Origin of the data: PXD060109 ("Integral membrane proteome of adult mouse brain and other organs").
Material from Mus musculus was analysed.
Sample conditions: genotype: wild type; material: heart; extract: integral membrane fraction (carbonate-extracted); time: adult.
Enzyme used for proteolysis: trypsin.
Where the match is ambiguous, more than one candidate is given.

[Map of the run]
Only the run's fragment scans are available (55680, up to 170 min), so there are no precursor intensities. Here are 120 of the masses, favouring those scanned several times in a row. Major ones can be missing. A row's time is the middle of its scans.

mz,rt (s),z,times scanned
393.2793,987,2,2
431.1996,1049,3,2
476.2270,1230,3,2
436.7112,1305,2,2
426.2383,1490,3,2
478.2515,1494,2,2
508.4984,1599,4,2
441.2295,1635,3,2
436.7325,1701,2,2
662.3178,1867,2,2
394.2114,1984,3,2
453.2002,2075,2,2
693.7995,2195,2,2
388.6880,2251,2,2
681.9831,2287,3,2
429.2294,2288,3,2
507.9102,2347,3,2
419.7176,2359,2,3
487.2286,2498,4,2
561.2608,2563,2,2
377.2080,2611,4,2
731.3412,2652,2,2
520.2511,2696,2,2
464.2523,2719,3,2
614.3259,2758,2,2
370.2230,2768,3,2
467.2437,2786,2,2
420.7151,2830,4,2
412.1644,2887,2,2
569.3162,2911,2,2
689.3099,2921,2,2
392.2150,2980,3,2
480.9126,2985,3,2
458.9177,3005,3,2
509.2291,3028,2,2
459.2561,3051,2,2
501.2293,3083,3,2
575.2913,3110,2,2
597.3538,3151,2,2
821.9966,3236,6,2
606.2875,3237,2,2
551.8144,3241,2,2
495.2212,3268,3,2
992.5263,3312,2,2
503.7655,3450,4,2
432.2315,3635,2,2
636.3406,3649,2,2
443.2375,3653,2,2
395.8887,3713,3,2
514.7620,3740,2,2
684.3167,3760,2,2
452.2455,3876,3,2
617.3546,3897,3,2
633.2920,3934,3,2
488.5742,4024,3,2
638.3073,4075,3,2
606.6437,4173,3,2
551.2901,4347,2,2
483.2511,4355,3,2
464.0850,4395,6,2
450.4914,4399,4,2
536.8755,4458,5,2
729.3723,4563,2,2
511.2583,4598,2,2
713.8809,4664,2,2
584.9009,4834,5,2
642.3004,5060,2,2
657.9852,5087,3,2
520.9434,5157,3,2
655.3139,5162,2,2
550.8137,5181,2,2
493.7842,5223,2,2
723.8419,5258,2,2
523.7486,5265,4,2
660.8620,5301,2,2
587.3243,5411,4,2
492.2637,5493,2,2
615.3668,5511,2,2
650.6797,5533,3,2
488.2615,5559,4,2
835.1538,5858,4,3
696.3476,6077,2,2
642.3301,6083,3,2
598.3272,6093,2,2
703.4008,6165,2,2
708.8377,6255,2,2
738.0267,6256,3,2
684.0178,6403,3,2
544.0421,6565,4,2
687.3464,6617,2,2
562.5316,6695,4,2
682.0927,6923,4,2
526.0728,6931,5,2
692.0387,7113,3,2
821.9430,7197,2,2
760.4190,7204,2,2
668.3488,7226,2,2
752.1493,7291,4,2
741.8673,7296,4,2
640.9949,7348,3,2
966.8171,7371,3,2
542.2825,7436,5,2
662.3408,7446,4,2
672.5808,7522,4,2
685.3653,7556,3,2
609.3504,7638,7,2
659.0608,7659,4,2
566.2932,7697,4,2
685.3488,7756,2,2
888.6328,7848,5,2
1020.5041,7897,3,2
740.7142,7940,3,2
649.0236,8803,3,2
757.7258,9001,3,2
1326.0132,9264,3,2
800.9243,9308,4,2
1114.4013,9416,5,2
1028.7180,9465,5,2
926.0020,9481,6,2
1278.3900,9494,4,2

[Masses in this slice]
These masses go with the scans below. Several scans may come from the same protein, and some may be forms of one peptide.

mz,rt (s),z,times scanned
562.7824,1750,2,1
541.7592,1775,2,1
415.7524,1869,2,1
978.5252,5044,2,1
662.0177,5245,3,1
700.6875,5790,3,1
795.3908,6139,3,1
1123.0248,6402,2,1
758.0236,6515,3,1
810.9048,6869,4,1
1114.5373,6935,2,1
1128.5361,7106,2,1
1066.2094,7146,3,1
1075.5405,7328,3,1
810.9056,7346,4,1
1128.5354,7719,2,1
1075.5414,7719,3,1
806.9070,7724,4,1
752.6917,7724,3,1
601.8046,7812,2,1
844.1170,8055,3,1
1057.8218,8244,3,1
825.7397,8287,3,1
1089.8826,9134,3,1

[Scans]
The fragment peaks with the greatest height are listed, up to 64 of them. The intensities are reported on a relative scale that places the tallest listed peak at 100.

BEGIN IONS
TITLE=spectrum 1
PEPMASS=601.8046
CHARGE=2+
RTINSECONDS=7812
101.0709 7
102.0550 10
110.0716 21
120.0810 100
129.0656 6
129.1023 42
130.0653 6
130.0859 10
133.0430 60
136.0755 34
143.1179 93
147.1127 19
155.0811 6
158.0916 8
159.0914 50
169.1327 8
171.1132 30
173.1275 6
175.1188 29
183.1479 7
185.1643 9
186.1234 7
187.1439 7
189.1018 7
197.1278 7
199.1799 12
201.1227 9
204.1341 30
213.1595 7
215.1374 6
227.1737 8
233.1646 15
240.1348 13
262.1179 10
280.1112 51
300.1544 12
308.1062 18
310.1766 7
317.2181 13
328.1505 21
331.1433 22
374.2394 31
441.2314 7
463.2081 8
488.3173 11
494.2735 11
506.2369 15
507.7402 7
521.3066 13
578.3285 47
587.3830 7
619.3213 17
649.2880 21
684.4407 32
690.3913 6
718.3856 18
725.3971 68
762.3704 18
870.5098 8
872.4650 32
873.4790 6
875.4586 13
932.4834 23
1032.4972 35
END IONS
Matches: unknown

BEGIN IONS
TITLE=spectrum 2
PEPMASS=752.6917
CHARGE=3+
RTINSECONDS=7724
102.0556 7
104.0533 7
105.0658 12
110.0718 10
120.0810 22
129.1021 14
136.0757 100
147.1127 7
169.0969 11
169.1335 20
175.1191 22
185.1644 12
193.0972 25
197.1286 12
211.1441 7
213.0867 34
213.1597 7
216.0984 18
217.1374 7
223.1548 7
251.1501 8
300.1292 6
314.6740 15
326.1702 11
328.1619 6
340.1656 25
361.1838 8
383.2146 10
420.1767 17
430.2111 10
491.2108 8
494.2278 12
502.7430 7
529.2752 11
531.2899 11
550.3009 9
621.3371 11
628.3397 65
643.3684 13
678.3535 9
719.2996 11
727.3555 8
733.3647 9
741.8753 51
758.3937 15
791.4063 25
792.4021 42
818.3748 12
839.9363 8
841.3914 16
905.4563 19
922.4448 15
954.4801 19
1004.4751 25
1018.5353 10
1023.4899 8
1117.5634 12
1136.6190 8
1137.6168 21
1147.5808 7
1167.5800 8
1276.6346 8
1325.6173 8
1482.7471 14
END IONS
Matches:
  [Formyl]-DLYANNVLSGGTTMYPGIADR, probability 0.85
Protein: Actin, alpha cardiac muscle 1 (Actc1, P68033) (or a close relative)
Fragment ions: {"imm. Y": 136.08, "y6": 628.34, "y7": 791.41, "y1": 175.12, "internal GGT": 216.10, "b3": 420.18, "y6^2": 314.67, "y8": 922.44, "b7": 818.37, "y5": 531.29, "b6": 719.30, "b4": 491.21, "y13": 1325.62, "y3": 361.18, "y9": 1023.49, "imm. M": 104.05, "internal NNV": 328.16, "internal ANN": 300.13}

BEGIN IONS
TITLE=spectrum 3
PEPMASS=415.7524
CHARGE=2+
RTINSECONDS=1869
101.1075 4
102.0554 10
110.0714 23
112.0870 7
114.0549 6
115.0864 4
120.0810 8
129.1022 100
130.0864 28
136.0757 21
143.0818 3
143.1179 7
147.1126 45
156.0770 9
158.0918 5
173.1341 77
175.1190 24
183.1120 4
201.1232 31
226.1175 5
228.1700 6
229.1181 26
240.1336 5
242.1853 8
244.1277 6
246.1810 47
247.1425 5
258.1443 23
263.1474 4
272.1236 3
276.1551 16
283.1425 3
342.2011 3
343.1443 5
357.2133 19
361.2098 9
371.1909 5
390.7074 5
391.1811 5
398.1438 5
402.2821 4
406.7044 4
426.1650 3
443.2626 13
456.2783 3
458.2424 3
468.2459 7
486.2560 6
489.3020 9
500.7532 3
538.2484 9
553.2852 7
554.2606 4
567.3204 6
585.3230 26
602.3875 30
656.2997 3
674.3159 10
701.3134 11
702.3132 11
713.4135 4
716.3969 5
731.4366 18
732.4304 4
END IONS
Matches:
  VEIKDVK, probability 0.90
Protein: Stomatin (Stom, P54116)
Fragment ions: {"y1-18": 129.10, "y2": 246.18, "y1": 147.11, "a2": 201.12, "y5": 602.39, "y1-17": 130.09, "b5": 585.32, "b2": 229.12, "y6-18^2": 357.21, "y6": 731.44, "imm. E": 102.06, "y4": 489.30, "y3": 361.21, "y2-18": 228.17, "internal EIKD": 486.26, "y6-18": 713.41, "imm. K": 101.11, "internal IKDV": 456.28, "b3": 342.20}

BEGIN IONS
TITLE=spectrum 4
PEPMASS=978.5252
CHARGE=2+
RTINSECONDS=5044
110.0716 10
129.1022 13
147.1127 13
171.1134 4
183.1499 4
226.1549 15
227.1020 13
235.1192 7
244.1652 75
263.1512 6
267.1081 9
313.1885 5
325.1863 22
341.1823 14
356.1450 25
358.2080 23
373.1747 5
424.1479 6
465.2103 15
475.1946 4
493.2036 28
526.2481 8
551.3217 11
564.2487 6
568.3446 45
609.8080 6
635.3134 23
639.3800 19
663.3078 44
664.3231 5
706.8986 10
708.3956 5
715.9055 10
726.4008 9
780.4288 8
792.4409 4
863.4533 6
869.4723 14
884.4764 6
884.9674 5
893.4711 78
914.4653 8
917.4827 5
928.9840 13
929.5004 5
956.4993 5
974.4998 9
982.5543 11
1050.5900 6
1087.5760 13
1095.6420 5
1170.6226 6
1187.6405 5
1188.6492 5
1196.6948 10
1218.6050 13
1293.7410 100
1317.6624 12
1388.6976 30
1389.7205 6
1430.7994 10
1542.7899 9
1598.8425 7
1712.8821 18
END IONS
Matches:
  VAPEEHPTLLTEAPLNPK, probability 0.99
Protein: Actin, alpha cardiac muscle 1 (Actc1, P68033) (or a close relative)
Fragment ions: {"y12": 1293.74, "y16^2": 893.47, "y2": 244.17, "y5": 568.34, "b6": 663.31, "b13": 1388.70, "internal PEEH": 493.20, "internal PEE": 356.15, "y3": 358.21, "a6": 635.31, "internal PLN": 325.19, "y6": 639.38, "b16": 1712.88, "y2-18": 226.15, "internal EHPT": 465.21, "y8": 869.47, "y3-17": 341.18, "b10": 1087.58, "y1": 147.11, "internal PE": 227.10, "y1-18": 129.10, "y17^2": 928.98, "b12": 1317.66, "y5-17": 551.32, "y9": 982.55, "y11": 1196.69, "y13^2": 715.91, "y13": 1430.80, "y13-18^2": 706.90, "imm. H": 110.07, "internal EH": 267.11, "b9": 974.50, "b5": 526.25, "y14^2": 780.43, "b15": 1598.84, "internal HP": 235.12, "b11-18": 1170.62, "y16-17^2": 884.97, "y10": 1095.64, "b2": 171.11}

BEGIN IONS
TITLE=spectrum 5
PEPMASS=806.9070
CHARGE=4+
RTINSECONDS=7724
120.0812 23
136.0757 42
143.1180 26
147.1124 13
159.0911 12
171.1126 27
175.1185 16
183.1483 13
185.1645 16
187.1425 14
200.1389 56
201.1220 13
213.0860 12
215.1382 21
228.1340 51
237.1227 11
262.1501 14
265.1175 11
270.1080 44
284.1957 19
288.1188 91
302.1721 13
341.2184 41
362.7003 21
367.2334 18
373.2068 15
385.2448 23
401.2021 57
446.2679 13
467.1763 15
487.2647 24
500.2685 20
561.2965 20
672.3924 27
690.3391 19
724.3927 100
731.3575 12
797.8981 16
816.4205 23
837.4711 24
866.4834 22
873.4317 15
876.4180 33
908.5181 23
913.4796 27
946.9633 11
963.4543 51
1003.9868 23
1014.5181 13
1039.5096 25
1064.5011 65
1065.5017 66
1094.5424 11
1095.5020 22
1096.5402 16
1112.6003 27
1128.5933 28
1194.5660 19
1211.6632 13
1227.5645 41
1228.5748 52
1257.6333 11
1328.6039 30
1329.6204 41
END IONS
Matches:
  [Formyl]-TTGIVLDSGDGVTHNVPIYEGYALPHAIMR, probability 0.35
Protein: Actin, alpha cardiac muscle 1 (Actc1, P68033) (or a close relative), if the peptide is right
Fragment ions: {"y6": 724.39, "b3": 288.12, "b4": 401.20, "b3-18": 270.11, "imm. Y": 136.08, "y10": 1128.59, "y16-18^2": 913.48, "y7": 837.47, "y8": 908.52, "y6^2": 362.70, "b5": 500.27, "b23^2": 1194.57, "b16^2": 797.90, "y1": 175.12, "a4": 373.21, "b2-18": 213.09, "y11": 1257.63}

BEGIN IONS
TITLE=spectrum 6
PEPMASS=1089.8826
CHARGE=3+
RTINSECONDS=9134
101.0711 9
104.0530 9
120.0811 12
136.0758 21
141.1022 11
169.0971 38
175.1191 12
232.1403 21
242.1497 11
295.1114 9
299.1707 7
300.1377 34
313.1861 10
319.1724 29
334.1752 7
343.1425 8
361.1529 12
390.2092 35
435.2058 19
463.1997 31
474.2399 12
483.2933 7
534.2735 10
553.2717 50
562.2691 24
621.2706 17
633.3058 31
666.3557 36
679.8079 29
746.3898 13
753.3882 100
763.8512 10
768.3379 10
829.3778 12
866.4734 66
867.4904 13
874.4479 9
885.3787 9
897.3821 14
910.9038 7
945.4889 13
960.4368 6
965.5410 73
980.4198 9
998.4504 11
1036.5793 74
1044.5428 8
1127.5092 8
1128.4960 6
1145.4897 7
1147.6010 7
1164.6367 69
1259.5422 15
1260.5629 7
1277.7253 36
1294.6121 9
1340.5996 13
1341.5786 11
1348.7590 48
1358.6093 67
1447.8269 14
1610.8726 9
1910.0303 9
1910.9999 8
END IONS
Matches:
  MTQIM[Oxidation]FETFNVPAMYVAIQAVLSLYASGR, probability 0.99
Protein: Actin, alpha cardiac muscle 1 (Actc1, P68033) (or a close relative)
Fragment ions: {"y7": 753.39, "y10": 1036.58, "y9": 965.54, "y11": 1164.64, "b11": 1358.61, "y8": 866.47, "y5": 553.27, "y13": 1348.76, "internal PA": 169.10, "y6": 666.36, "y12": 1277.73, "y4": 390.21, "internal PAM": 300.14, "internal PAMYVA": 633.31, "internal PAMY": 463.20, "y3": 319.17, "internal PAMYV": 562.27, "imm. Y": 136.08, "y2": 232.14, "b5": 621.27, "b10": 1259.54, "b7": 897.38, "y14": 1447.83, "b11-18": 1340.60, "y1": 175.12, "b4": 474.24, "imm. F": 120.08, "b3": 361.15, "internal PA-28": 141.10, "b11-17": 1341.58, "internal QI": 242.15, "b6": 768.34, "internal AIQ": 313.19, "imm. Q": 101.07, "imm. M": 104.05, "b8-18": 980.42, "b11-64": 1294.61, "internal M[Oxidation]F": 295.11, "y18": 1910.03, "b3-18": 343.14, "b9": 1145.49, "y11-17": 1147.60, "internal YVA": 334.18, "internal QAV": 299.17}

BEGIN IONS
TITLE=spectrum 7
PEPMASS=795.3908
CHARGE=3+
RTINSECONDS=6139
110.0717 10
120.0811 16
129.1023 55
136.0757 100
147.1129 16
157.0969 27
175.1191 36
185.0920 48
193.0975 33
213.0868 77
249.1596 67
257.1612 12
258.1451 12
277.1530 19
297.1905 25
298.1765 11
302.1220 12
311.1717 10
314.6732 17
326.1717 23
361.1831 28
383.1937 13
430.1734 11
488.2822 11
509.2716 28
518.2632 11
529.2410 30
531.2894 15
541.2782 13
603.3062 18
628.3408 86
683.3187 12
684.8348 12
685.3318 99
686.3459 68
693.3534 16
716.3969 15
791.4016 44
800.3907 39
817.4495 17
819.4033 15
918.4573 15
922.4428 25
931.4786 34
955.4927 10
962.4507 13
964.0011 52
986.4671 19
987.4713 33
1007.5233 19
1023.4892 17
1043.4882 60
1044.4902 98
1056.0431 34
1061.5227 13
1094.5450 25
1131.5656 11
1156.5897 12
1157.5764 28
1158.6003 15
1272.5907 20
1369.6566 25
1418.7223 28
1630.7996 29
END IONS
Matches:
  KDLYANNVLS[Formyl]GGTTMYPGIADR, probability 0.20
  KDLYANNVLSGGT[Formyl]TMYPGIADR, probability 0.15
Protein: Actin, alpha cardiac muscle 1 (Actc1, P68033) (or a close relative), if the peptide is right
Fragment ions (top candidate): {"imm. Y": 136.08, "y6": 628.34, "y7": 791.40, "y1": 175.12, "y3": 361.18, "y8": 922.44, "y9": 1023.49, "y6^2": 314.67, "b7": 819.40, "b8": 918.46, "y5": 531.29}

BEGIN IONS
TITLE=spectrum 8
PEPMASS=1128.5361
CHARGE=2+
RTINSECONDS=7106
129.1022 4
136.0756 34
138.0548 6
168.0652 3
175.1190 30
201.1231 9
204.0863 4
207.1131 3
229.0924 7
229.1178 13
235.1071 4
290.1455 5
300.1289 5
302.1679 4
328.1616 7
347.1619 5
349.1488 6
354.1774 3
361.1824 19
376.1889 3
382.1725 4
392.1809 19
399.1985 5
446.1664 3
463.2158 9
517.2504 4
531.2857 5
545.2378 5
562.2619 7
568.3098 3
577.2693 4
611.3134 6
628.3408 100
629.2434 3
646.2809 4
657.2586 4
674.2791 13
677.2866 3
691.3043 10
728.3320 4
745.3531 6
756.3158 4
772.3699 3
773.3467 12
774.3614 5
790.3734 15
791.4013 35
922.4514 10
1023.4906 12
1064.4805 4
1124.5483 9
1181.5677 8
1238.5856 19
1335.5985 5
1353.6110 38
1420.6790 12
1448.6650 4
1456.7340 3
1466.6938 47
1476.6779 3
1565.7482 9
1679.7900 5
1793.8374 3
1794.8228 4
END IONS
Same neutral mass as scan 2, in a different charge state, but 10 min earlier. A modification may sit on another residue here, which would move the fragments between the two sites. The peaks in common include that scan's y1, y3, y5, y6, y7, y8 and y9.
Matches:
  DLYANNVLS[Formyl]GGTTMYPGIADR, probability 0.90
Protein: Actin, alpha cardiac muscle 1 (Actc1, P68033) (or a close relative)
Fragment ions: {"y6": 628.34, "y14": 1466.69, "y13": 1353.61, "y7": 791.40, "imm. Y": 136.08, "y1": 175.12, "y3": 361.18, "y12": 1238.59, "b3": 392.18, "b7": 790.37, "b2": 229.12, "b6-17": 674.28, "y9": 1023.49, "b7-17": 773.35, "y8": 922.45, "b6": 691.30, "a2": 201.12, "y15": 1565.75, "y10": 1124.55, "b4": 463.22, "y11": 1181.57, "internal NNV": 328.16, "internal NN": 229.09, "y6-17": 611.31, "internal YAN": 349.15, "internal ANNV": 399.20, "y13-18": 1335.60, "y5": 531.29, "y2": 290.15, "internal ANN": 300.13, "y16": 1679.79, "b5": 577.27, "internal YA": 235.11, "y17": 1793.84, "b7-18": 772.37, "internal YA-28": 207.11}

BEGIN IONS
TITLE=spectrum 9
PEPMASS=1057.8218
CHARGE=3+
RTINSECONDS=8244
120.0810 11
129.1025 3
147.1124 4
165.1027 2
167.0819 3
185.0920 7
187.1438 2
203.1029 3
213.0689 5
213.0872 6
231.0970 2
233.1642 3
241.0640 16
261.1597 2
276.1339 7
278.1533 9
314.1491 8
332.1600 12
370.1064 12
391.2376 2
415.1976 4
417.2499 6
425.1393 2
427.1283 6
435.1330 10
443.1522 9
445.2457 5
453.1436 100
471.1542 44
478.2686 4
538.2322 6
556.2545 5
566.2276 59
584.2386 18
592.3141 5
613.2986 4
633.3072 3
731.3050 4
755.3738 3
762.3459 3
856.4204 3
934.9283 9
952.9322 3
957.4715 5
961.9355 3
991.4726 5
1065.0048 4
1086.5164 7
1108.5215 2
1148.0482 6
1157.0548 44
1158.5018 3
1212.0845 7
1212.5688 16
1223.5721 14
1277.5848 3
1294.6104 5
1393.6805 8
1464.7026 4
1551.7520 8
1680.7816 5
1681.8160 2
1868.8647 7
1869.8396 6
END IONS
Matches:
  C[Pyro-carbamidomethyl]PETLFQPSFIGMESAGIHETTYNSIMK, probability 0.75
Protein: Actin, alpha cardiac muscle 1 (Actc1, P68033) (or a close relative), if the peptide is right
Fragment ions: {"b4-18": 453.14, "b5-18": 566.23, "y21^2": 1157.05, "b4": 471.15, "b5": 584.24, "y22-17^2": 1212.57, "b2": 241.06, "y10": 1223.57, "b3": 370.11, "internal PSF": 332.16, "imm. F": 120.08, "y2": 278.15, "y17^2": 934.93, "y12": 1393.68, "y14": 1551.75, "internal PSF-18": 314.15, "y17": 1868.86, "y9": 1086.52, "internal PS": 185.09, "internal FQ": 276.13, "internal ET-18": 213.09, "y21-18^2": 1148.05, "y23^2": 1294.61, "y15": 1680.78, "internal PSFI": 445.25, "y8": 957.47, "a2": 213.07, "y18^2": 991.47, "y5": 592.31, "y19^2": 1065.00, "y4": 478.27, "b6": 731.31, "y13": 1464.70, "y1": 147.11, "internal PS-18": 167.08, "y7": 856.42, "y6": 755.37, "internal TT": 203.10, "y1-18": 129.10, "internal PSFIGM": 633.31, "internal LF-28": 233.16, "internal LF": 261.16, "y20^2": 1108.52, "y3": 391.24, "internal ET": 231.10}

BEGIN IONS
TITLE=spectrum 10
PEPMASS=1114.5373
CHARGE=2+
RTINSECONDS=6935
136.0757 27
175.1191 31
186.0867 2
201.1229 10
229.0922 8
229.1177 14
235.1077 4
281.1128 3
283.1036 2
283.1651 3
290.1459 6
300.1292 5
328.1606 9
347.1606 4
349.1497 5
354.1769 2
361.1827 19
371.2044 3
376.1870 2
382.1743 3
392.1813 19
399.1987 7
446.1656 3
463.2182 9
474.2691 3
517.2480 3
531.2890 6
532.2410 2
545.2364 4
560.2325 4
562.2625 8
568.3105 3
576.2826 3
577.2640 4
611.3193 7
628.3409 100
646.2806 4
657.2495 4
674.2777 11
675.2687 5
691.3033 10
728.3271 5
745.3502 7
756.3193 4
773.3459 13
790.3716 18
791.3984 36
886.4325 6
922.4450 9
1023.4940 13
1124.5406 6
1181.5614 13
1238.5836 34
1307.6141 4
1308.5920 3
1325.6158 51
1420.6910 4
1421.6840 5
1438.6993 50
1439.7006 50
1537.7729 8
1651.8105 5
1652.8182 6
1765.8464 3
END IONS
Compared with scan 2, the neutral mass is about 27.99 Da lighter. Shared peaks include scan 2's y1, y3, y5, y6, y7, y8, y9 and y13. Shifted by that mass: that scan's b3 to 392.18, b4 to 463.22, b6 to 691.30, b7 to 790.37.
Matches:
  DLYANNVLSGGTTMYPGIADR, probability 0.99
Protein: Actin, alpha cardiac muscle 1 (Actc1, P68033) (or a close relative)
Fragment ions: {"y6": 628.34, "y13": 1325.62, "y14 isotope": 1439.70, "y14": 1438.70, "y7": 791.40, "y12": 1238.58, "y1": 175.12, "imm. Y": 136.08, "b3": 392.18, "y3": 361.18, "b7": 790.37, "b2": 229.12, "y11": 1181.56, "b7-17": 773.35, "y9": 1023.49, "b6-17": 674.28, "b6": 691.30, "a2": 201.12, "internal NNV": 328.16, "b4": 463.22, "y8": 922.45, "y15": 1537.77, "internal NN": 229.09, "y6-17": 611.32, "internal ANNV": 399.20, "y5": 531.29, "y10": 1124.54, "y16 isotope": 1652.82, "y2": 290.15, "b8-17": 886.43, "internal ANN": 300.13, "y14-17": 1421.68, "internal YAN": 349.15, "y16": 1651.81, "b5": 577.26, "y14-18": 1420.69, "internal YA": 235.11, "y13-18": 1307.61, "b5-17": 560.23, "y17": 1765.85, "y13-17": 1308.59, "y4": 474.27, "internal AN": 186.09}

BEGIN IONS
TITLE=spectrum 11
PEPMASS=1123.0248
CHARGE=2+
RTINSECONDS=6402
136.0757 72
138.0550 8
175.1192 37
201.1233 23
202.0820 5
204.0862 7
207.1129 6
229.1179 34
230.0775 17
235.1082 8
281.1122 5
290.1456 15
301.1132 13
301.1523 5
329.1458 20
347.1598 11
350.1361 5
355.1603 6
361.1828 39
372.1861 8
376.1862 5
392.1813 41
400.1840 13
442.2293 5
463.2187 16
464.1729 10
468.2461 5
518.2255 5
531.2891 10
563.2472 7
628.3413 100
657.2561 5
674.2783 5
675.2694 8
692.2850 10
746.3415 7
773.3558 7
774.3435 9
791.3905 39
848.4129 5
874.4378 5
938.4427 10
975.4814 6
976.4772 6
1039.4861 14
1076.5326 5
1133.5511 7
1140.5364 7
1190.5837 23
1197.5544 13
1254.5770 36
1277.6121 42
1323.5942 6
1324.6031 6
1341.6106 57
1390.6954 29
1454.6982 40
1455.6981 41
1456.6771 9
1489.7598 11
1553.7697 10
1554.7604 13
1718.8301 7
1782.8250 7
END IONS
Against scan 10, this peptide measures about 16.97 Da heavier. Recurring here: that scan's b2, b3, b4, y1, y2, y3, y5 and y6. Shifted by that mass: scan 10's y17 to 1782.83.
Matches:
  DLYAN[Deamidated]NVLSGGTTM[Oxidation]YPGIADR, probability 0.55
  DLYANN[Deamidated]VLSGGTTM[Oxidation]YPGIADR, probability 0.45
Protein: Actin, alpha cardiac muscle 1 (Actc1, P68033) (or a close relative)
Fragment ions (top candidate): {"y6": 628.34, "imm. Y": 136.08, "y13": 1341.61, "y13-64": 1277.61, "b3": 392.18, "y14 isotope": 1455.70, "y14": 1454.70, "y3": 361.18, "y1": 175.12, "y12": 1254.58, "b2": 229.12, "y14-64": 1390.70, "y12-64": 1190.58, "a2": 201.12, "internal N[Deamidated]NV": 329.15, "internal N[Deamidated]N": 230.08, "b4": 463.22, "y2": 290.15, "y9": 1039.49, "internal AN[Deamidated]NV": 400.18, "internal AN[Deamidated]N": 301.11, "y11": 1197.55, "y15 isotope": 1554.76, "y15-64": 1489.76, "y15": 1553.77, "y5": 531.29, "b6": 692.29, "y8": 938.44, "internal YA": 235.11, "y11-64": 1133.55, "y17": 1782.83, "y10": 1140.54, "y17-64": 1718.83, "y13-18 isotope": 1324.60, "y13-18": 1323.59, "internal YA-28": 207.11, "y8-64": 874.44, "internal YAN[Deamidated]": 350.14, "b6-18": 674.28, "y10-64": 1076.53, "internal SGG": 202.08, "internal N[Deamidated]NVL": 442.23}

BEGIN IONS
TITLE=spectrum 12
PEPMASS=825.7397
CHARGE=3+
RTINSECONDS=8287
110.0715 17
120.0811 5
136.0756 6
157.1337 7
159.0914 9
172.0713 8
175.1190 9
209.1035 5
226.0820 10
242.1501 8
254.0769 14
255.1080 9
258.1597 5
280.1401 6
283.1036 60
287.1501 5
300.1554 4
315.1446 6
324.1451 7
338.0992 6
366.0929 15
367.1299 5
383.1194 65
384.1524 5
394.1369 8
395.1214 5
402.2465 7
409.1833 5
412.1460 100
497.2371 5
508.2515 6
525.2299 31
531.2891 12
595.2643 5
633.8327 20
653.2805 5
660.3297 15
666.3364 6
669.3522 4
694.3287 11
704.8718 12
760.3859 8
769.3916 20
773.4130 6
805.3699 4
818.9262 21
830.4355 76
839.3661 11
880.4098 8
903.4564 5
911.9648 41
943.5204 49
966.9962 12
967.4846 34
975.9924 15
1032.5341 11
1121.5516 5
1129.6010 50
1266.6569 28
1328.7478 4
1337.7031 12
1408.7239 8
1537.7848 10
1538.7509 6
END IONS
Matches: no confident match

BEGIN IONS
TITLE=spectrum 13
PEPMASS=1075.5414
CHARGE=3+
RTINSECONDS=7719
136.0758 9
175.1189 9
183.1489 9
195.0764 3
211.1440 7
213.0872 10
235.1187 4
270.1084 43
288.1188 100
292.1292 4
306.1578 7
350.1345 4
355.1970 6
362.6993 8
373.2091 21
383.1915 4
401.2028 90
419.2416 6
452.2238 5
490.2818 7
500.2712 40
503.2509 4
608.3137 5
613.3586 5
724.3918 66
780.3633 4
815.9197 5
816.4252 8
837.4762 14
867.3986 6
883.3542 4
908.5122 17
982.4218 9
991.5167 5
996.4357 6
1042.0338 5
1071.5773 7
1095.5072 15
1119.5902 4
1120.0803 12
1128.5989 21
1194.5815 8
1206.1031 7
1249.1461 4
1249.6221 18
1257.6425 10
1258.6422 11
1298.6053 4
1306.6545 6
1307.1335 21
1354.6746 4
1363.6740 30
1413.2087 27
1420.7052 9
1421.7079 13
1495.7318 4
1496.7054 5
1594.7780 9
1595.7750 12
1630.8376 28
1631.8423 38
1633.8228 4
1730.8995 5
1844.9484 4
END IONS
Matches:
  [Formyl]-TTGIVLDSGDGVTHNVPIYEGYALPHAIMR, probability 0.85
Protein: Actin, alpha cardiac muscle 1 (Actc1, P68033) (or a close relative)
Fragment ions: {"b3": 288.12, "b4": 401.20, "y6": 724.39, "b3-18": 270.11, "b5": 500.27, "y14 isotope": 1631.84, "y14": 1630.84, "y10": 1128.60, "a4": 373.21, "y8": 908.51, "y7": 837.48, "y12 isotope": 1421.71, "b16 isotope": 1595.78, "y11 isotope": 1258.64, "y11": 1257.64, "b2-18": 213.09, "imm. Y": 136.08, "internal PI-28": 183.15, "y12": 1420.71, "b16": 1594.78, "y1": 175.12, "y14^2 isotope": 816.43, "y6^2": 362.70, "b23^2": 1194.58, "y4": 490.28, "internal PI": 211.14, "y9": 1071.58, "y2": 306.16, "y3": 419.24, "y14^2": 815.92, "b6": 613.36, "internal VTHN": 452.22, "internal PIYE": 503.25, "b4-18": 383.19, "internal YEG": 350.13, "internal PH": 235.12, "internal GYA": 292.13}

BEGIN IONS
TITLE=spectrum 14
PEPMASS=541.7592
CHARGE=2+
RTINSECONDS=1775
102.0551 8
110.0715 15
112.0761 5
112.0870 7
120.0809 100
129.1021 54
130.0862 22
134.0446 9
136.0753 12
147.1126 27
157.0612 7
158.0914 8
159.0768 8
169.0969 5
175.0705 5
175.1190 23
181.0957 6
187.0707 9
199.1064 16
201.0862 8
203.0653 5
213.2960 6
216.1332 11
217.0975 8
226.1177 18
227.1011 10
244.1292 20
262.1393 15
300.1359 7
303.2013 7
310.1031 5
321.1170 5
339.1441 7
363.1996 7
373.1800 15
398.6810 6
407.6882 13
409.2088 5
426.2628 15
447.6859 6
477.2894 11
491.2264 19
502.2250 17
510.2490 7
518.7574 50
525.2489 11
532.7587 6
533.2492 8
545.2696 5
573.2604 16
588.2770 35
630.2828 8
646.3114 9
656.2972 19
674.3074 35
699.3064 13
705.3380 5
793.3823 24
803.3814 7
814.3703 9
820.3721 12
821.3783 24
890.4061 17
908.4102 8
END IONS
Matches:
  RTDEATFS[Formyl]K, probability 0.90
Protein: Acylglycerol kinase, mitochondrial (Agk, Q9ESW4)
Fragment ions: {"imm. F": 120.08, "y1-18": 129.10, "b6": 674.31, "y1": 147.11, "b7": 821.38, "a7": 793.38, "y1-17": 130.09, "y2-18": 244.13, "b6-18": 656.30, "b4": 502.23, "b5": 573.26, "y2": 262.14, "b3": 373.18, "a6": 646.31, "y8-18": 908.41, "precursor-17^2": 533.25, "imm. E": 102.06, "imm. R-17": 112.09, "y4": 510.25, "precursor-18^2": 532.76, "a5": 545.27, "y3": 409.21}

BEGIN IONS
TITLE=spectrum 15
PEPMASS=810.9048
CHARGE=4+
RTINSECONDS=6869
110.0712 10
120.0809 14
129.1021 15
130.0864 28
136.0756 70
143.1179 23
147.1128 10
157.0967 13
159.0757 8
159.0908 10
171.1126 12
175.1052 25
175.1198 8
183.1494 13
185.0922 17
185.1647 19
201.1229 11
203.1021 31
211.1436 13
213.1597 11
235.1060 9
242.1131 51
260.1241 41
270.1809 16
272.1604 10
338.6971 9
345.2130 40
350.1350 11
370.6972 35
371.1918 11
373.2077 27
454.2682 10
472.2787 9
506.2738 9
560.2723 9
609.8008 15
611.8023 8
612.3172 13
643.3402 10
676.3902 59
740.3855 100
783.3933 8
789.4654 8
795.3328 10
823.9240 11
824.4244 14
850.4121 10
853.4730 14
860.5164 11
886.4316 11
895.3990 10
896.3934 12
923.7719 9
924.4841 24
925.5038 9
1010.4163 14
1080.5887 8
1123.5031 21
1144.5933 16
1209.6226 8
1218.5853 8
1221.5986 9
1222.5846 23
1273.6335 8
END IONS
Matches:
  TTGIVLDS[Formyl]GDGVTHNVPIYEGYALPHAIM[Oxidation]R, probability 0.25
  TTGIVLDSGDGVT[Formyl]HNVPIYEGYALPHAIM[Oxidation]R, probability 0.15
Protein: Actin, alpha cardiac muscle 1 (Actc1, P68033) (or a close relative), if the peptide is right
Fragment ions (top candidate): {"y6": 740.39, "imm. Y": 136.08, "y6-64": 676.39, "b3-18": 242.11, "b3": 260.12, "a4": 345.21, "y6^2": 370.70, "b2": 203.10, "b4": 373.21, "a2": 175.11, "internal GI-28": 143.12, "internal IV-28": 185.16, "b2-18": 185.09, "internal GIV": 270.18, "y10": 1144.59, "internal GV-28": 129.10, "y7": 853.47, "y14^2 isotope": 824.42, "internal GV": 157.10, "internal PI-28": 183.15, "internal PI": 211.14, "internal GI": 171.11, "y14^2": 823.92, "internal YEG": 350.14, "internal VT": 201.12, "internal IV": 213.16, "internal TGI": 272.16, "imm. H": 110.07, "b5-18": 454.27, "y5": 643.34, "b5": 472.28, "y4": 506.27, "internal PIYEG": 560.27, "internal YA": 235.11, "y25^3": 923.77, "y6-64^2": 338.70, "y1": 175.12, "y10-64": 1080.59, "y11": 1273.63, "internal TG": 159.08}

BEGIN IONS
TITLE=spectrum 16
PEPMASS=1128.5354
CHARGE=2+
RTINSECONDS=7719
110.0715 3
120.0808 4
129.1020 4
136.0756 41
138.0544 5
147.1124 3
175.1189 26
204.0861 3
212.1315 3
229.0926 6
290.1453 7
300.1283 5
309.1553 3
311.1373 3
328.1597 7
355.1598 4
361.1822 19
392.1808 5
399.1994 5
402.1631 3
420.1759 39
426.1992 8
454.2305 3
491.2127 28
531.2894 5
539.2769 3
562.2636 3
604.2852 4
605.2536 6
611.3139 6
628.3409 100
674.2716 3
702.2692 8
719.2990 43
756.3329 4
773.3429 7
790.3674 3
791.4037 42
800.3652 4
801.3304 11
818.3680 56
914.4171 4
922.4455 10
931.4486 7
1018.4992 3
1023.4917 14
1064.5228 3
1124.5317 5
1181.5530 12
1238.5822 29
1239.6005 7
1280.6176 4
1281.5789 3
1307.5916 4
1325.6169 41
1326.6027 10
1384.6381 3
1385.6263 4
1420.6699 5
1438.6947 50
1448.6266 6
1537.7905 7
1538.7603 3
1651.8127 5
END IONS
The same precursor as scan 8, but 10 min later. A modification may sit on another residue here, which would move the fragments between the two sites. Shared peaks include scan 8's y5, y6, y7, y8, y9, y10, y11 and y12.
Matches:
  [Formyl]-DLYANNVLSGGTTMYPGIADR, probability 0.70
Protein: Actin, alpha cardiac muscle 1 (Actc1, P68033) (or a close relative), if the peptide is right
Fragment ions: {"y6": 628.34, "b7": 818.37, "y14": 1438.69, "b6": 719.30, "y7": 791.40, "imm. Y": 136.08, "y13": 1325.62, "b3": 420.18, "y12": 1238.58, "b4": 491.21, "y1": 175.12, "y3": 361.18, "y9": 1023.49, "y11": 1181.55, "y8": 922.45, "b6-17": 702.27, "internal NNV": 328.16, "b8": 931.45, "y2": 290.15, "internal NN": 229.09, "y6-17": 611.31, "b5": 605.25, "b14-17": 1448.63, "y5": 531.29, "internal ANN": 300.13, "y10": 1124.53, "a3": 392.18, "y16": 1651.81, "internal ANNV": 399.20, "y13-18": 1307.59, "b8-17": 914.42, "b3-18": 402.16, "internal PGIAD": 454.23, "a7": 790.37}

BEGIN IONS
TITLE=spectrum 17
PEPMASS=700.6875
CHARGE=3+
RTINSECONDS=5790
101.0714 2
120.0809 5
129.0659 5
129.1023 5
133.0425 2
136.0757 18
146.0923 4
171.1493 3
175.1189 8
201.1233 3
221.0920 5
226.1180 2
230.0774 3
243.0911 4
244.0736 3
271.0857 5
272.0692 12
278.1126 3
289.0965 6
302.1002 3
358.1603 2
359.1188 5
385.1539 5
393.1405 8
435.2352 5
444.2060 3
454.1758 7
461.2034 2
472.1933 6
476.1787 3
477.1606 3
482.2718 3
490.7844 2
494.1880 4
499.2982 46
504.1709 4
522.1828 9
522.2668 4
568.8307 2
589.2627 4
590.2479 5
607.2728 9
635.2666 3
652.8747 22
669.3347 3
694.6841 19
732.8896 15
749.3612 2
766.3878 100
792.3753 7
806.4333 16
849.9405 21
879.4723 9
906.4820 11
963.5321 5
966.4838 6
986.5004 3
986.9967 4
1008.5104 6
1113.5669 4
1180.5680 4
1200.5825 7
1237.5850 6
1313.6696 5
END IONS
Matches:
  QC[Carbamidomethyl]LSFC[Carbamidomethyl]PAGVPIRDPNIR, probability 0.99
Protein: Lymphocyte antigen 6C1 (Ly6c1, P0CW02)
Fragment ions: {"y4": 499.30, "y12^2": 652.87, "y15^2": 849.94, "precursor-18^3": 694.68, "y13^2": 732.89, "b2-17": 272.07, "y16^2": 906.48, "y1": 175.12, "b14-18^2": 792.38, "b2": 289.10, "b2-18": 271.09, "y8-17": 963.53, "internal AG": 129.07, "b3-17": 385.15, "imm. F": 120.08, "y17^2 isotope": 987.00, "y4-17": 482.27, "internal LS": 201.12, "y17^2": 986.50, "a1": 101.07, "imm. C(cam)": 133.04, "y8^2": 490.78, "y10^2": 568.83, "internal PAG": 226.12}

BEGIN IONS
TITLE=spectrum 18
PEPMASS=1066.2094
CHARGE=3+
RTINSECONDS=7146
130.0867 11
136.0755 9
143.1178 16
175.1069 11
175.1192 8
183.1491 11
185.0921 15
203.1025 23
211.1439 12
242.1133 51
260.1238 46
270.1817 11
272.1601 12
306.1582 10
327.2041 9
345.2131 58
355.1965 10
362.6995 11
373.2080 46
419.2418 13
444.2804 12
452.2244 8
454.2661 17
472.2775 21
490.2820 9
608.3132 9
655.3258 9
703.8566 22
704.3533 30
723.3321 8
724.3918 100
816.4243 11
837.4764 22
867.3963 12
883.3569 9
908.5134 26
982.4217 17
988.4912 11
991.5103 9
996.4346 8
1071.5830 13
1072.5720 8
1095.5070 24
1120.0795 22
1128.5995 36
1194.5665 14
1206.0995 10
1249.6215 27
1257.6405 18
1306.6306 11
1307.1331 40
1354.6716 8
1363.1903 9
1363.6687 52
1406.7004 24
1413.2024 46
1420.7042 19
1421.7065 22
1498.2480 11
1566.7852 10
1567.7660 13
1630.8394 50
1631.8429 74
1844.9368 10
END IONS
Against scan 13, the neutral mass is about 28.00 Da lighter. Recurring here: that scan's y6^2, y7, y8, y9, y10, y11, y12 and y14. Shifted by that mass: scan 13's b3 to 260.12, b4 to 373.21, b5 to 472.28, b16 to 1566.79.
Matches:
  TTGIVLDSGDGVTHNVPIYEGYALPHAIMR, probability 0.99
Protein: Actin, alpha cardiac muscle 1 (Actc1, P68033) (or a close relative)
Fragment ions: {"y6": 724.39, "y14 isotope": 1631.84, "a4": 345.21, "b3-18": 242.11, "y14": 1630.84, "b3": 260.12, "b4": 373.21, "y10": 1128.60, "y8": 908.51, "b2": 203.10, "y12 isotope": 1421.71, "y7": 837.48, "b5": 472.28, "y12": 1420.70, "y11": 1257.64, "b5-18": 454.27, "b2-18": 185.09, "y3": 419.24, "y9": 1071.58, "a5": 444.28, "internal PI": 211.14, "internal TGI": 272.16, "internal GIV": 270.18, "y24^2": 1306.63, "internal PI-28": 183.15, "a2": 175.11, "y6^2": 362.70, "y2": 306.16, "b16": 1566.79, "b4-18": 355.20, "imm. Y": 136.08, "y4": 490.28, "y25-17^2": 1354.67, "y1": 175.12, "internal VTHN": 452.22, "internal PIYEGY": 723.33}

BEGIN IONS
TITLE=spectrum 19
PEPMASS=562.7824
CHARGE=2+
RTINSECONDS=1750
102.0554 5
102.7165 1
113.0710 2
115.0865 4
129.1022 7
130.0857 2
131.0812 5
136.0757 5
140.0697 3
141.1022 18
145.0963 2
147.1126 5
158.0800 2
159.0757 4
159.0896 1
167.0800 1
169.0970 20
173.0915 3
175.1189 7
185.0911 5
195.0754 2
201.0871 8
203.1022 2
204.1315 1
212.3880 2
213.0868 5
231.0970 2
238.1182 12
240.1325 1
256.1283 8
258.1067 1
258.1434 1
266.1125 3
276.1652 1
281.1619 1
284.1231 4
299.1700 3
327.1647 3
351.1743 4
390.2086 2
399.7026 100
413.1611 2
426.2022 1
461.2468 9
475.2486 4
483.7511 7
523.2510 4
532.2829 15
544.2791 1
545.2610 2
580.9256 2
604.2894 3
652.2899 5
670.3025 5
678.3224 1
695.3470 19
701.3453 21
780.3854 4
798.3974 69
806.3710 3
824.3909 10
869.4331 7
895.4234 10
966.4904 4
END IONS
Matches:
  ASPAPPEAQEK, probability 0.99
Protein: Cytochrome c oxidase copper chaperone (Cox17, P56394)
Fragment ions: {"y7^2": 399.70, "y7": 798.40, "y6": 701.35, "internal PA": 169.10, "internal PA-28": 141.10, "b3-18": 238.12, "b3": 256.13, "internal EA": 201.09, "y8": 869.43, "y1-18": 129.10, "y9^2": 483.75, "y1": 147.11, "imm. E": 102.06, "internal PPEAQE": 652.29, "a2": 131.08, "internal SP": 185.09, "internal PPEAQ": 523.25, "y6^2": 351.17, "y7-18": 780.39, "b2": 159.08, "y9": 966.49, "y4": 475.25, "b4": 327.16, "internal EA-28": 173.09, "a4": 299.17, "y5": 604.29, "y1-17": 130.09, "y2-18": 258.14, "internal SP-18": 167.08, "internal QE": 258.11}

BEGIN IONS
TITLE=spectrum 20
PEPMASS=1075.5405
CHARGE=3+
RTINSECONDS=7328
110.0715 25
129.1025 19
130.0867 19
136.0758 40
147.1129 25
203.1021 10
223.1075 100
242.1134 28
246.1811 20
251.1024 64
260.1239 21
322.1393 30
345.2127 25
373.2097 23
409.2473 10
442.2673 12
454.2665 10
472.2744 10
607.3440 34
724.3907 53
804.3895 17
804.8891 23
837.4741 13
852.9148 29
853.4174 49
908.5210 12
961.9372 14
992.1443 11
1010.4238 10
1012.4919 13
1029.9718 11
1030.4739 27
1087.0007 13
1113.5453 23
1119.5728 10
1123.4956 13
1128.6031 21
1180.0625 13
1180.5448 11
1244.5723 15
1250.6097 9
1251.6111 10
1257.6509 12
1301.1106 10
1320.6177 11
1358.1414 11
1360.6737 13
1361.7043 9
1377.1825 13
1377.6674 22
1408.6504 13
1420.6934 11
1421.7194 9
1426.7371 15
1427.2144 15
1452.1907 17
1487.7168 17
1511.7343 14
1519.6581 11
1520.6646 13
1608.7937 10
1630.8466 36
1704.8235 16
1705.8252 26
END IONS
Matches:
  TTGIVLDS[Formyl]GDGVTHNVPIYEGYALPHAIMR, probability 0.35
Protein: Actin, alpha cardiac muscle 1 (Actc1, P68033) (or a close relative), if the peptide is right
Fragment ions: {"y6": 724.39, "imm. Y": 136.08, "y14": 1630.85, "b3-18": 242.11, "a4": 345.21, "imm. H": 110.07, "b4": 373.21, "b3": 260.12, "y10": 1128.60, "y28^2": 1511.73, "y25^2": 1377.18, "y7": 837.47, "y8": 908.52, "y11": 1257.65, "y24^2": 1320.62, "y12": 1420.69, "b5-18": 454.27, "y20^2": 1119.57, "b2": 203.10, "b5": 472.27}

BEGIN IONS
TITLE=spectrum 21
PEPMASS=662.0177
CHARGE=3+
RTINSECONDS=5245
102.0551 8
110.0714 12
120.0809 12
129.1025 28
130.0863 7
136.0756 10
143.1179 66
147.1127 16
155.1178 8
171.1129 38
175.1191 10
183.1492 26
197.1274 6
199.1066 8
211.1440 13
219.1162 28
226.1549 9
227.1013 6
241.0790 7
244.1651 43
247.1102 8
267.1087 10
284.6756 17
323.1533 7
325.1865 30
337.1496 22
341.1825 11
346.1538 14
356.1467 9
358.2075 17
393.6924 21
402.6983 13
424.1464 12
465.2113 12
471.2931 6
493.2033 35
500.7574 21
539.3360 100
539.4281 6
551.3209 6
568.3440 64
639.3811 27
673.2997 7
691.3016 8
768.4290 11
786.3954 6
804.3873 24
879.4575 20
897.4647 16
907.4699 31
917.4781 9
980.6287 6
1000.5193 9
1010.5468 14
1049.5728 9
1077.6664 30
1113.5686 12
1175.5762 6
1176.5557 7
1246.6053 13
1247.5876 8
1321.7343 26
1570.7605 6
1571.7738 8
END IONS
Against scan 4, the neutral mass is about 28.00 Da heavier. Shared peaks include that scan's b2, y1, y2, y3, y5 and y6. Shifted by that mass, divided by the ion's charge: scan 4's y8 to 897.46, y9 to 1010.55, y12 to 1321.73, y16^2 to 907.47.
Matches:
  VAPEEHPTLLT[Formyl]EAPLNPK, probability 0.90
Protein: Actin, alpha cardiac muscle 1 (Actc1, P68033) (or a close relative)
Fragment ions: {"a2": 143.12, "y5": 568.34, "y2": 244.17, "b2": 171.11, "internal PEEH": 493.20, "y16^2": 907.47, "internal PLN": 325.19, "y1-18": 129.10, "y6": 639.38, "y12": 1321.73, "internal PL-28": 183.15, "y8-18": 879.46, "y5^2": 284.68, "y3": 358.21, "y1": 147.11, "y8": 897.46, "y9": 1010.55, "internal PL": 211.14, "imm. H": 110.07, "internal EHPT": 465.21, "y7": 768.43, "y3-17": 341.18, "internal EH": 267.11, "internal PEE": 356.15, "y2-18": 226.15, "internal PT": 199.11, "imm. E": 102.06, "internal PEEHPT": 691.30, "y1-17": 130.09, "b6-18^2": 323.15, "y4": 471.29, "y5-17": 551.32, "internal PE": 227.10}

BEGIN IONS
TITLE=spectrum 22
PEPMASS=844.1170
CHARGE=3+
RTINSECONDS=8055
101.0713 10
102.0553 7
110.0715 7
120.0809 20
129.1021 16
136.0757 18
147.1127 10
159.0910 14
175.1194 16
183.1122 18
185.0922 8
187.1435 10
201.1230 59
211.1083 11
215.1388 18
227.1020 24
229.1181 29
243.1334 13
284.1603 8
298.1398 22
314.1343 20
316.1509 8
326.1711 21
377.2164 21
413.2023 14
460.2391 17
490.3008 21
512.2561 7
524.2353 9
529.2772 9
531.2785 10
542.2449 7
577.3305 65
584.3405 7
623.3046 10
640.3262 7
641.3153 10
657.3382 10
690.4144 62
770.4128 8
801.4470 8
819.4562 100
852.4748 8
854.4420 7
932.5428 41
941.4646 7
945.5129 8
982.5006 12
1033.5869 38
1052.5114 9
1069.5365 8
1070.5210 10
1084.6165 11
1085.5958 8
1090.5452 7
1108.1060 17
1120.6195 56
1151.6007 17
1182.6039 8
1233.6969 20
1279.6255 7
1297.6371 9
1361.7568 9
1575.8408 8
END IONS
Matches:
  EVSPEVWKDVQLSTIELSITTR, probability 0.99
Protein: Acylglycerol kinase, mitochondrial (Agk, Q9ESW4)
Fragment ions: {"y7": 819.46, "y5": 577.33, "y6": 690.41, "a2": 201.12, "y10": 1120.62, "y8": 932.54, "y9": 1033.59, "b2": 229.12, "internal PE": 227.10, "b3-18": 298.14, "y4": 490.30, "internal PEV": 326.17, "y3": 377.22, "y11": 1233.70, "internal SPE": 314.13, "internal TI": 215.14, "y19^2": 1108.11, "y20^2": 1151.60, "y1": 175.12, "b4": 413.20, "imm. W": 159.09, "internal IE": 243.13, "b2-18": 211.11, "internal TI-28": 187.14, "b9": 1070.52, "b6-18": 623.30, "b6": 641.32, "imm. Q": 101.07, "b5-18": 524.24, "b11": 1297.64, "internal VWKD": 529.28, "b9-18": 1052.51, "y12": 1361.76, "y16^2": 945.51, "y14": 1575.84, "y7-18": 801.45, "internal VSP": 284.16, "b3": 316.15, "internal SP": 185.09, "y15^2": 852.47, "a1": 102.06, "b11-18^2": 640.33, "b11-18": 1279.63, "b5": 542.24}

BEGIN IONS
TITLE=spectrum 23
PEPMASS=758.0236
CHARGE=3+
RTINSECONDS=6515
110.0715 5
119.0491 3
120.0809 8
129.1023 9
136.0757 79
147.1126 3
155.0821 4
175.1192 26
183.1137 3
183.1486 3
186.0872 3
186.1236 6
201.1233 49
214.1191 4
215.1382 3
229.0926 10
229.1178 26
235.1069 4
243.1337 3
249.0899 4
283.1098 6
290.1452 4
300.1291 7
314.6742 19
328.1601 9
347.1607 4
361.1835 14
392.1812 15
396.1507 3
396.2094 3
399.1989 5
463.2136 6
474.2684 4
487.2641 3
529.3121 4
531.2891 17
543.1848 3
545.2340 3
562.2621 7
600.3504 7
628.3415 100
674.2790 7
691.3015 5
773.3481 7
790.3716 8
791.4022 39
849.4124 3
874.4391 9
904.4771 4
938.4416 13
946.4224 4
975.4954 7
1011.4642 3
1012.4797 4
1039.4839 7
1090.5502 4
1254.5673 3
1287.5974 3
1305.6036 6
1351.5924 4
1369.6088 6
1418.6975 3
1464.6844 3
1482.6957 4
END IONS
Against scan 8, the neutral mass is about 15.99 Da heavier. Recurring here: scan 8's b6, b7, y1, y2, y3, y5, y6 and y7. Shifted by that mass: that scan's y8 to 938.44, y9 to 1039.48, y12 to 1254.57, y13 to 1369.61, y14 to 1482.70.
Matches:
  DLYANNVLS[Formyl]GGTTM[Oxidation]YPGIADR, probability 0.75
  DLYANNVLSGGT[Formyl]TM[Oxidation]YPGIADR, probability 0.10
Protein: Actin, alpha cardiac muscle 1 (Actc1, P68033) (or a close relative)
Fragment ions (top candidate): {"y6": 628.34, "imm. Y": 136.08, "a2": 201.12, "y7": 791.40, "y1": 175.12, "b2": 229.12, "y6^2": 314.67, "y5": 531.29, "b3": 392.18, "y3": 361.18, "y8": 938.44, "internal NN": 229.09, "y8-64": 874.44, "internal NNV": 328.16, "b7": 790.37, "b7-17": 773.35, "b6-17": 674.28, "internal ANN": 300.13, "y9-64": 975.50, "y9": 1039.48, "y10-17^2": 562.26, "internal NV-28": 186.12, "y13": 1369.61, "y13-64": 1305.60, "b4": 463.21, "b6": 691.30, "internal ANNV": 399.20, "internal YA": 235.11, "y4": 474.27, "internal TM[Oxidation]": 249.09, "y2": 290.15, "internal NV": 214.12, "internal PG": 155.08, "y13-18": 1351.59, "y14": 1482.70, "internal AN": 186.09, "y14-64": 1418.70, "y12": 1254.57, "y14-18": 1464.68, "y7^2": 396.21}

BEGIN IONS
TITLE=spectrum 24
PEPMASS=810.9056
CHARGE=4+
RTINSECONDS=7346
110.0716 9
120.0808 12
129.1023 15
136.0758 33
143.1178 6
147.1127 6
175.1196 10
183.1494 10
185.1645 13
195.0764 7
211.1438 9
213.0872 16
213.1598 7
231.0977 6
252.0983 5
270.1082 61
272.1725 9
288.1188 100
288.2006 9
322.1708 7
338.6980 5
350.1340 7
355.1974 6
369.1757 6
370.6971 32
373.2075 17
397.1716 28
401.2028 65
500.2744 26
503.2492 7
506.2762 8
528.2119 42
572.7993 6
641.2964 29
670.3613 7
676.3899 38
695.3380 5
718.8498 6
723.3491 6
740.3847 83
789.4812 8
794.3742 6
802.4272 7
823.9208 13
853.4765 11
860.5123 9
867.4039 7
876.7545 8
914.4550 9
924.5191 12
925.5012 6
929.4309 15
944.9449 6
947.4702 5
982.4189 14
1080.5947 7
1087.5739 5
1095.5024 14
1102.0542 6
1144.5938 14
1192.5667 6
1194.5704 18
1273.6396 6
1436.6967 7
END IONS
Compared with scan 13, this peptide measures about 15.99 Da heavier. Recurring here: that scan's b3, b4, b5, b23^2 and y1. Moved by the same mass, divided by the ion's charge: that scan's y4 to 506.28, y6 to 740.38, y6^2 to 370.70, y7 to 853.48, y9 to 1087.57.
Matches:
  [Formyl]-TTGIVLDSGDGVTHNVPIYEGYALPHAIM[Oxidation]R, probability 0.85
Protein: Actin, alpha cardiac muscle 1 (Actc1, P68033) (or a close relative)
Fragment ions: {"b3": 288.12, "y6": 740.38, "b4": 401.20, "b3-18": 270.11, "y6-64": 676.39, "imm. Y": 136.08, "y6^2": 370.70, "b5": 500.27, "b23^2": 1194.57, "a4": 373.21, "b2-18": 213.09, "y10": 1144.59, "y14^2": 823.92, "internal IV-28": 185.16, "y7": 853.48, "internal PI-28": 183.15, "y1": 175.12, "y25^3": 914.46, "y8-64": 860.51, "internal PI": 211.14, "imm. H": 110.07, "y4": 506.28, "y24^3": 876.75, "internal YEG": 350.13, "y5^2": 322.17, "y10-64": 1080.59, "internal IV": 213.16, "internal PIYE": 503.25, "y12": 1436.70, "b2": 231.10, "y10^2": 572.80, "y11": 1273.64, "y12^2": 718.85, "y6-64^2": 338.70, "y26^3": 947.47, "y9": 1087.57}

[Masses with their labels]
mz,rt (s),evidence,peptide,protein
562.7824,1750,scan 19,ASPAPPEAQEK,Cox17
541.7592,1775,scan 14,RTDEATFS[Formyl]K,Agk
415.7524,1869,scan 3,VEIKDVK,Stom
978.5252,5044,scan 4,VAPEEHPTLLTEAPLNPK,Actc1 (or a close relative)
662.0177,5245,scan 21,VAPEEHPTLLT[Formyl]EAPLNPK,Actc1 (or a close relative)
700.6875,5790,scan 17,QC[Carbamidomethyl]LSFC[Carbamidomethyl]PAGVPIRDPNIR,Ly6c1
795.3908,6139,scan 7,KDLYANNVLS[Formyl]GGTTMYPGIADR (only a guess),"Actc1 (or a close relative), if the peptide is right"
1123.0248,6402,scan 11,DLYAN[Deamidated]NVLSGGTTM[Oxidation]YPGIADR (site uncertain),Actc1 (or a close relative)
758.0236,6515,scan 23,DLYANNVLS[Formyl]GGTTM[Oxidation]YPGIADR (site uncertain),Actc1 (or a close relative)
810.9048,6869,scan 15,TTGIVLDS[Formyl]GDGVTHNVPIYEGYALPHAIM[Oxidation]R (only a guess),"Actc1 (or a close relative), if the peptide is right"
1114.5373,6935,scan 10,DLYANNVLSGGTTMYPGIADR,Actc1 (or a close relative)
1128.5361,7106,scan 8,DLYANNVLS[Formyl]GGTTMYPGIADR,Actc1 (or a close relative)
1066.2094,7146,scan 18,TTGIVLDSGDGVTHNVPIYEGYALPHAIMR,Actc1 (or a close relative)
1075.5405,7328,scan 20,TTGIVLDS[Formyl]GDGVTHNVPIYEGYALPHAIMR (only a guess),"Actc1 (or a close relative), if the peptide is right"
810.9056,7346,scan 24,[Formyl]-TTGIVLDSGDGVTHNVPIYEGYALPHAIM[Oxidation]R,Actc1 (or a close relative)
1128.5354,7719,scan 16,[Formyl]-DLYANNVLSGGTTMYPGIADR (uncertain),"Actc1 (or a close relative), if the peptide is right"
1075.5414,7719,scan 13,[Formyl]-TTGIVLDSGDGVTHNVPIYEGYALPHAIMR,Actc1 (or a close relative)
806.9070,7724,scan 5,[Formyl]-TTGIVLDSGDGVTHNVPIYEGYALPHAIMR (only a guess),"Actc1 (or a close relative), if the peptide is right"
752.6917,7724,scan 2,[Formyl]-DLYANNVLSGGTTMYPGIADR,Actc1 (or a close relative)
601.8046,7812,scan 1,not assigned,-
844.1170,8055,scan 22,EVSPEVWKDVQLSTIELSITTR,Agk
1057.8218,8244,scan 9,C[Pyro-carbamidomethyl]PETLFQPSFIGMESAGIHETTYNSIMK (uncertain),"Actc1 (or a close relative), if the peptide is right"
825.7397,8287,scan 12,not assigned,-
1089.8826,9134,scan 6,MTQIM[Oxidation]FETFNVPAMYVAIQAVLSLYASGR,Actc1 (or a close relative)

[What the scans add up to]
- Scans 2, 4, 6, 8, 10, 11, 13, 18, 21, 23 and 24: 4 peptides of Actin, alpha cardiac muscle 1 (Actc1, P68033). These scans cover residues 98-115, 121-179 and 294-314 of its 377 residues. Each could also come from a close relative. Scans 5, 7, 9, 15, 16 and 20 may belong here too.
- Scans 14 and 22: 2 peptides of Acylglycerol kinase, mitochondrial (Agk, Q9ESW4). These scans cover residues 138-146 and 296-317 of its 421 residues.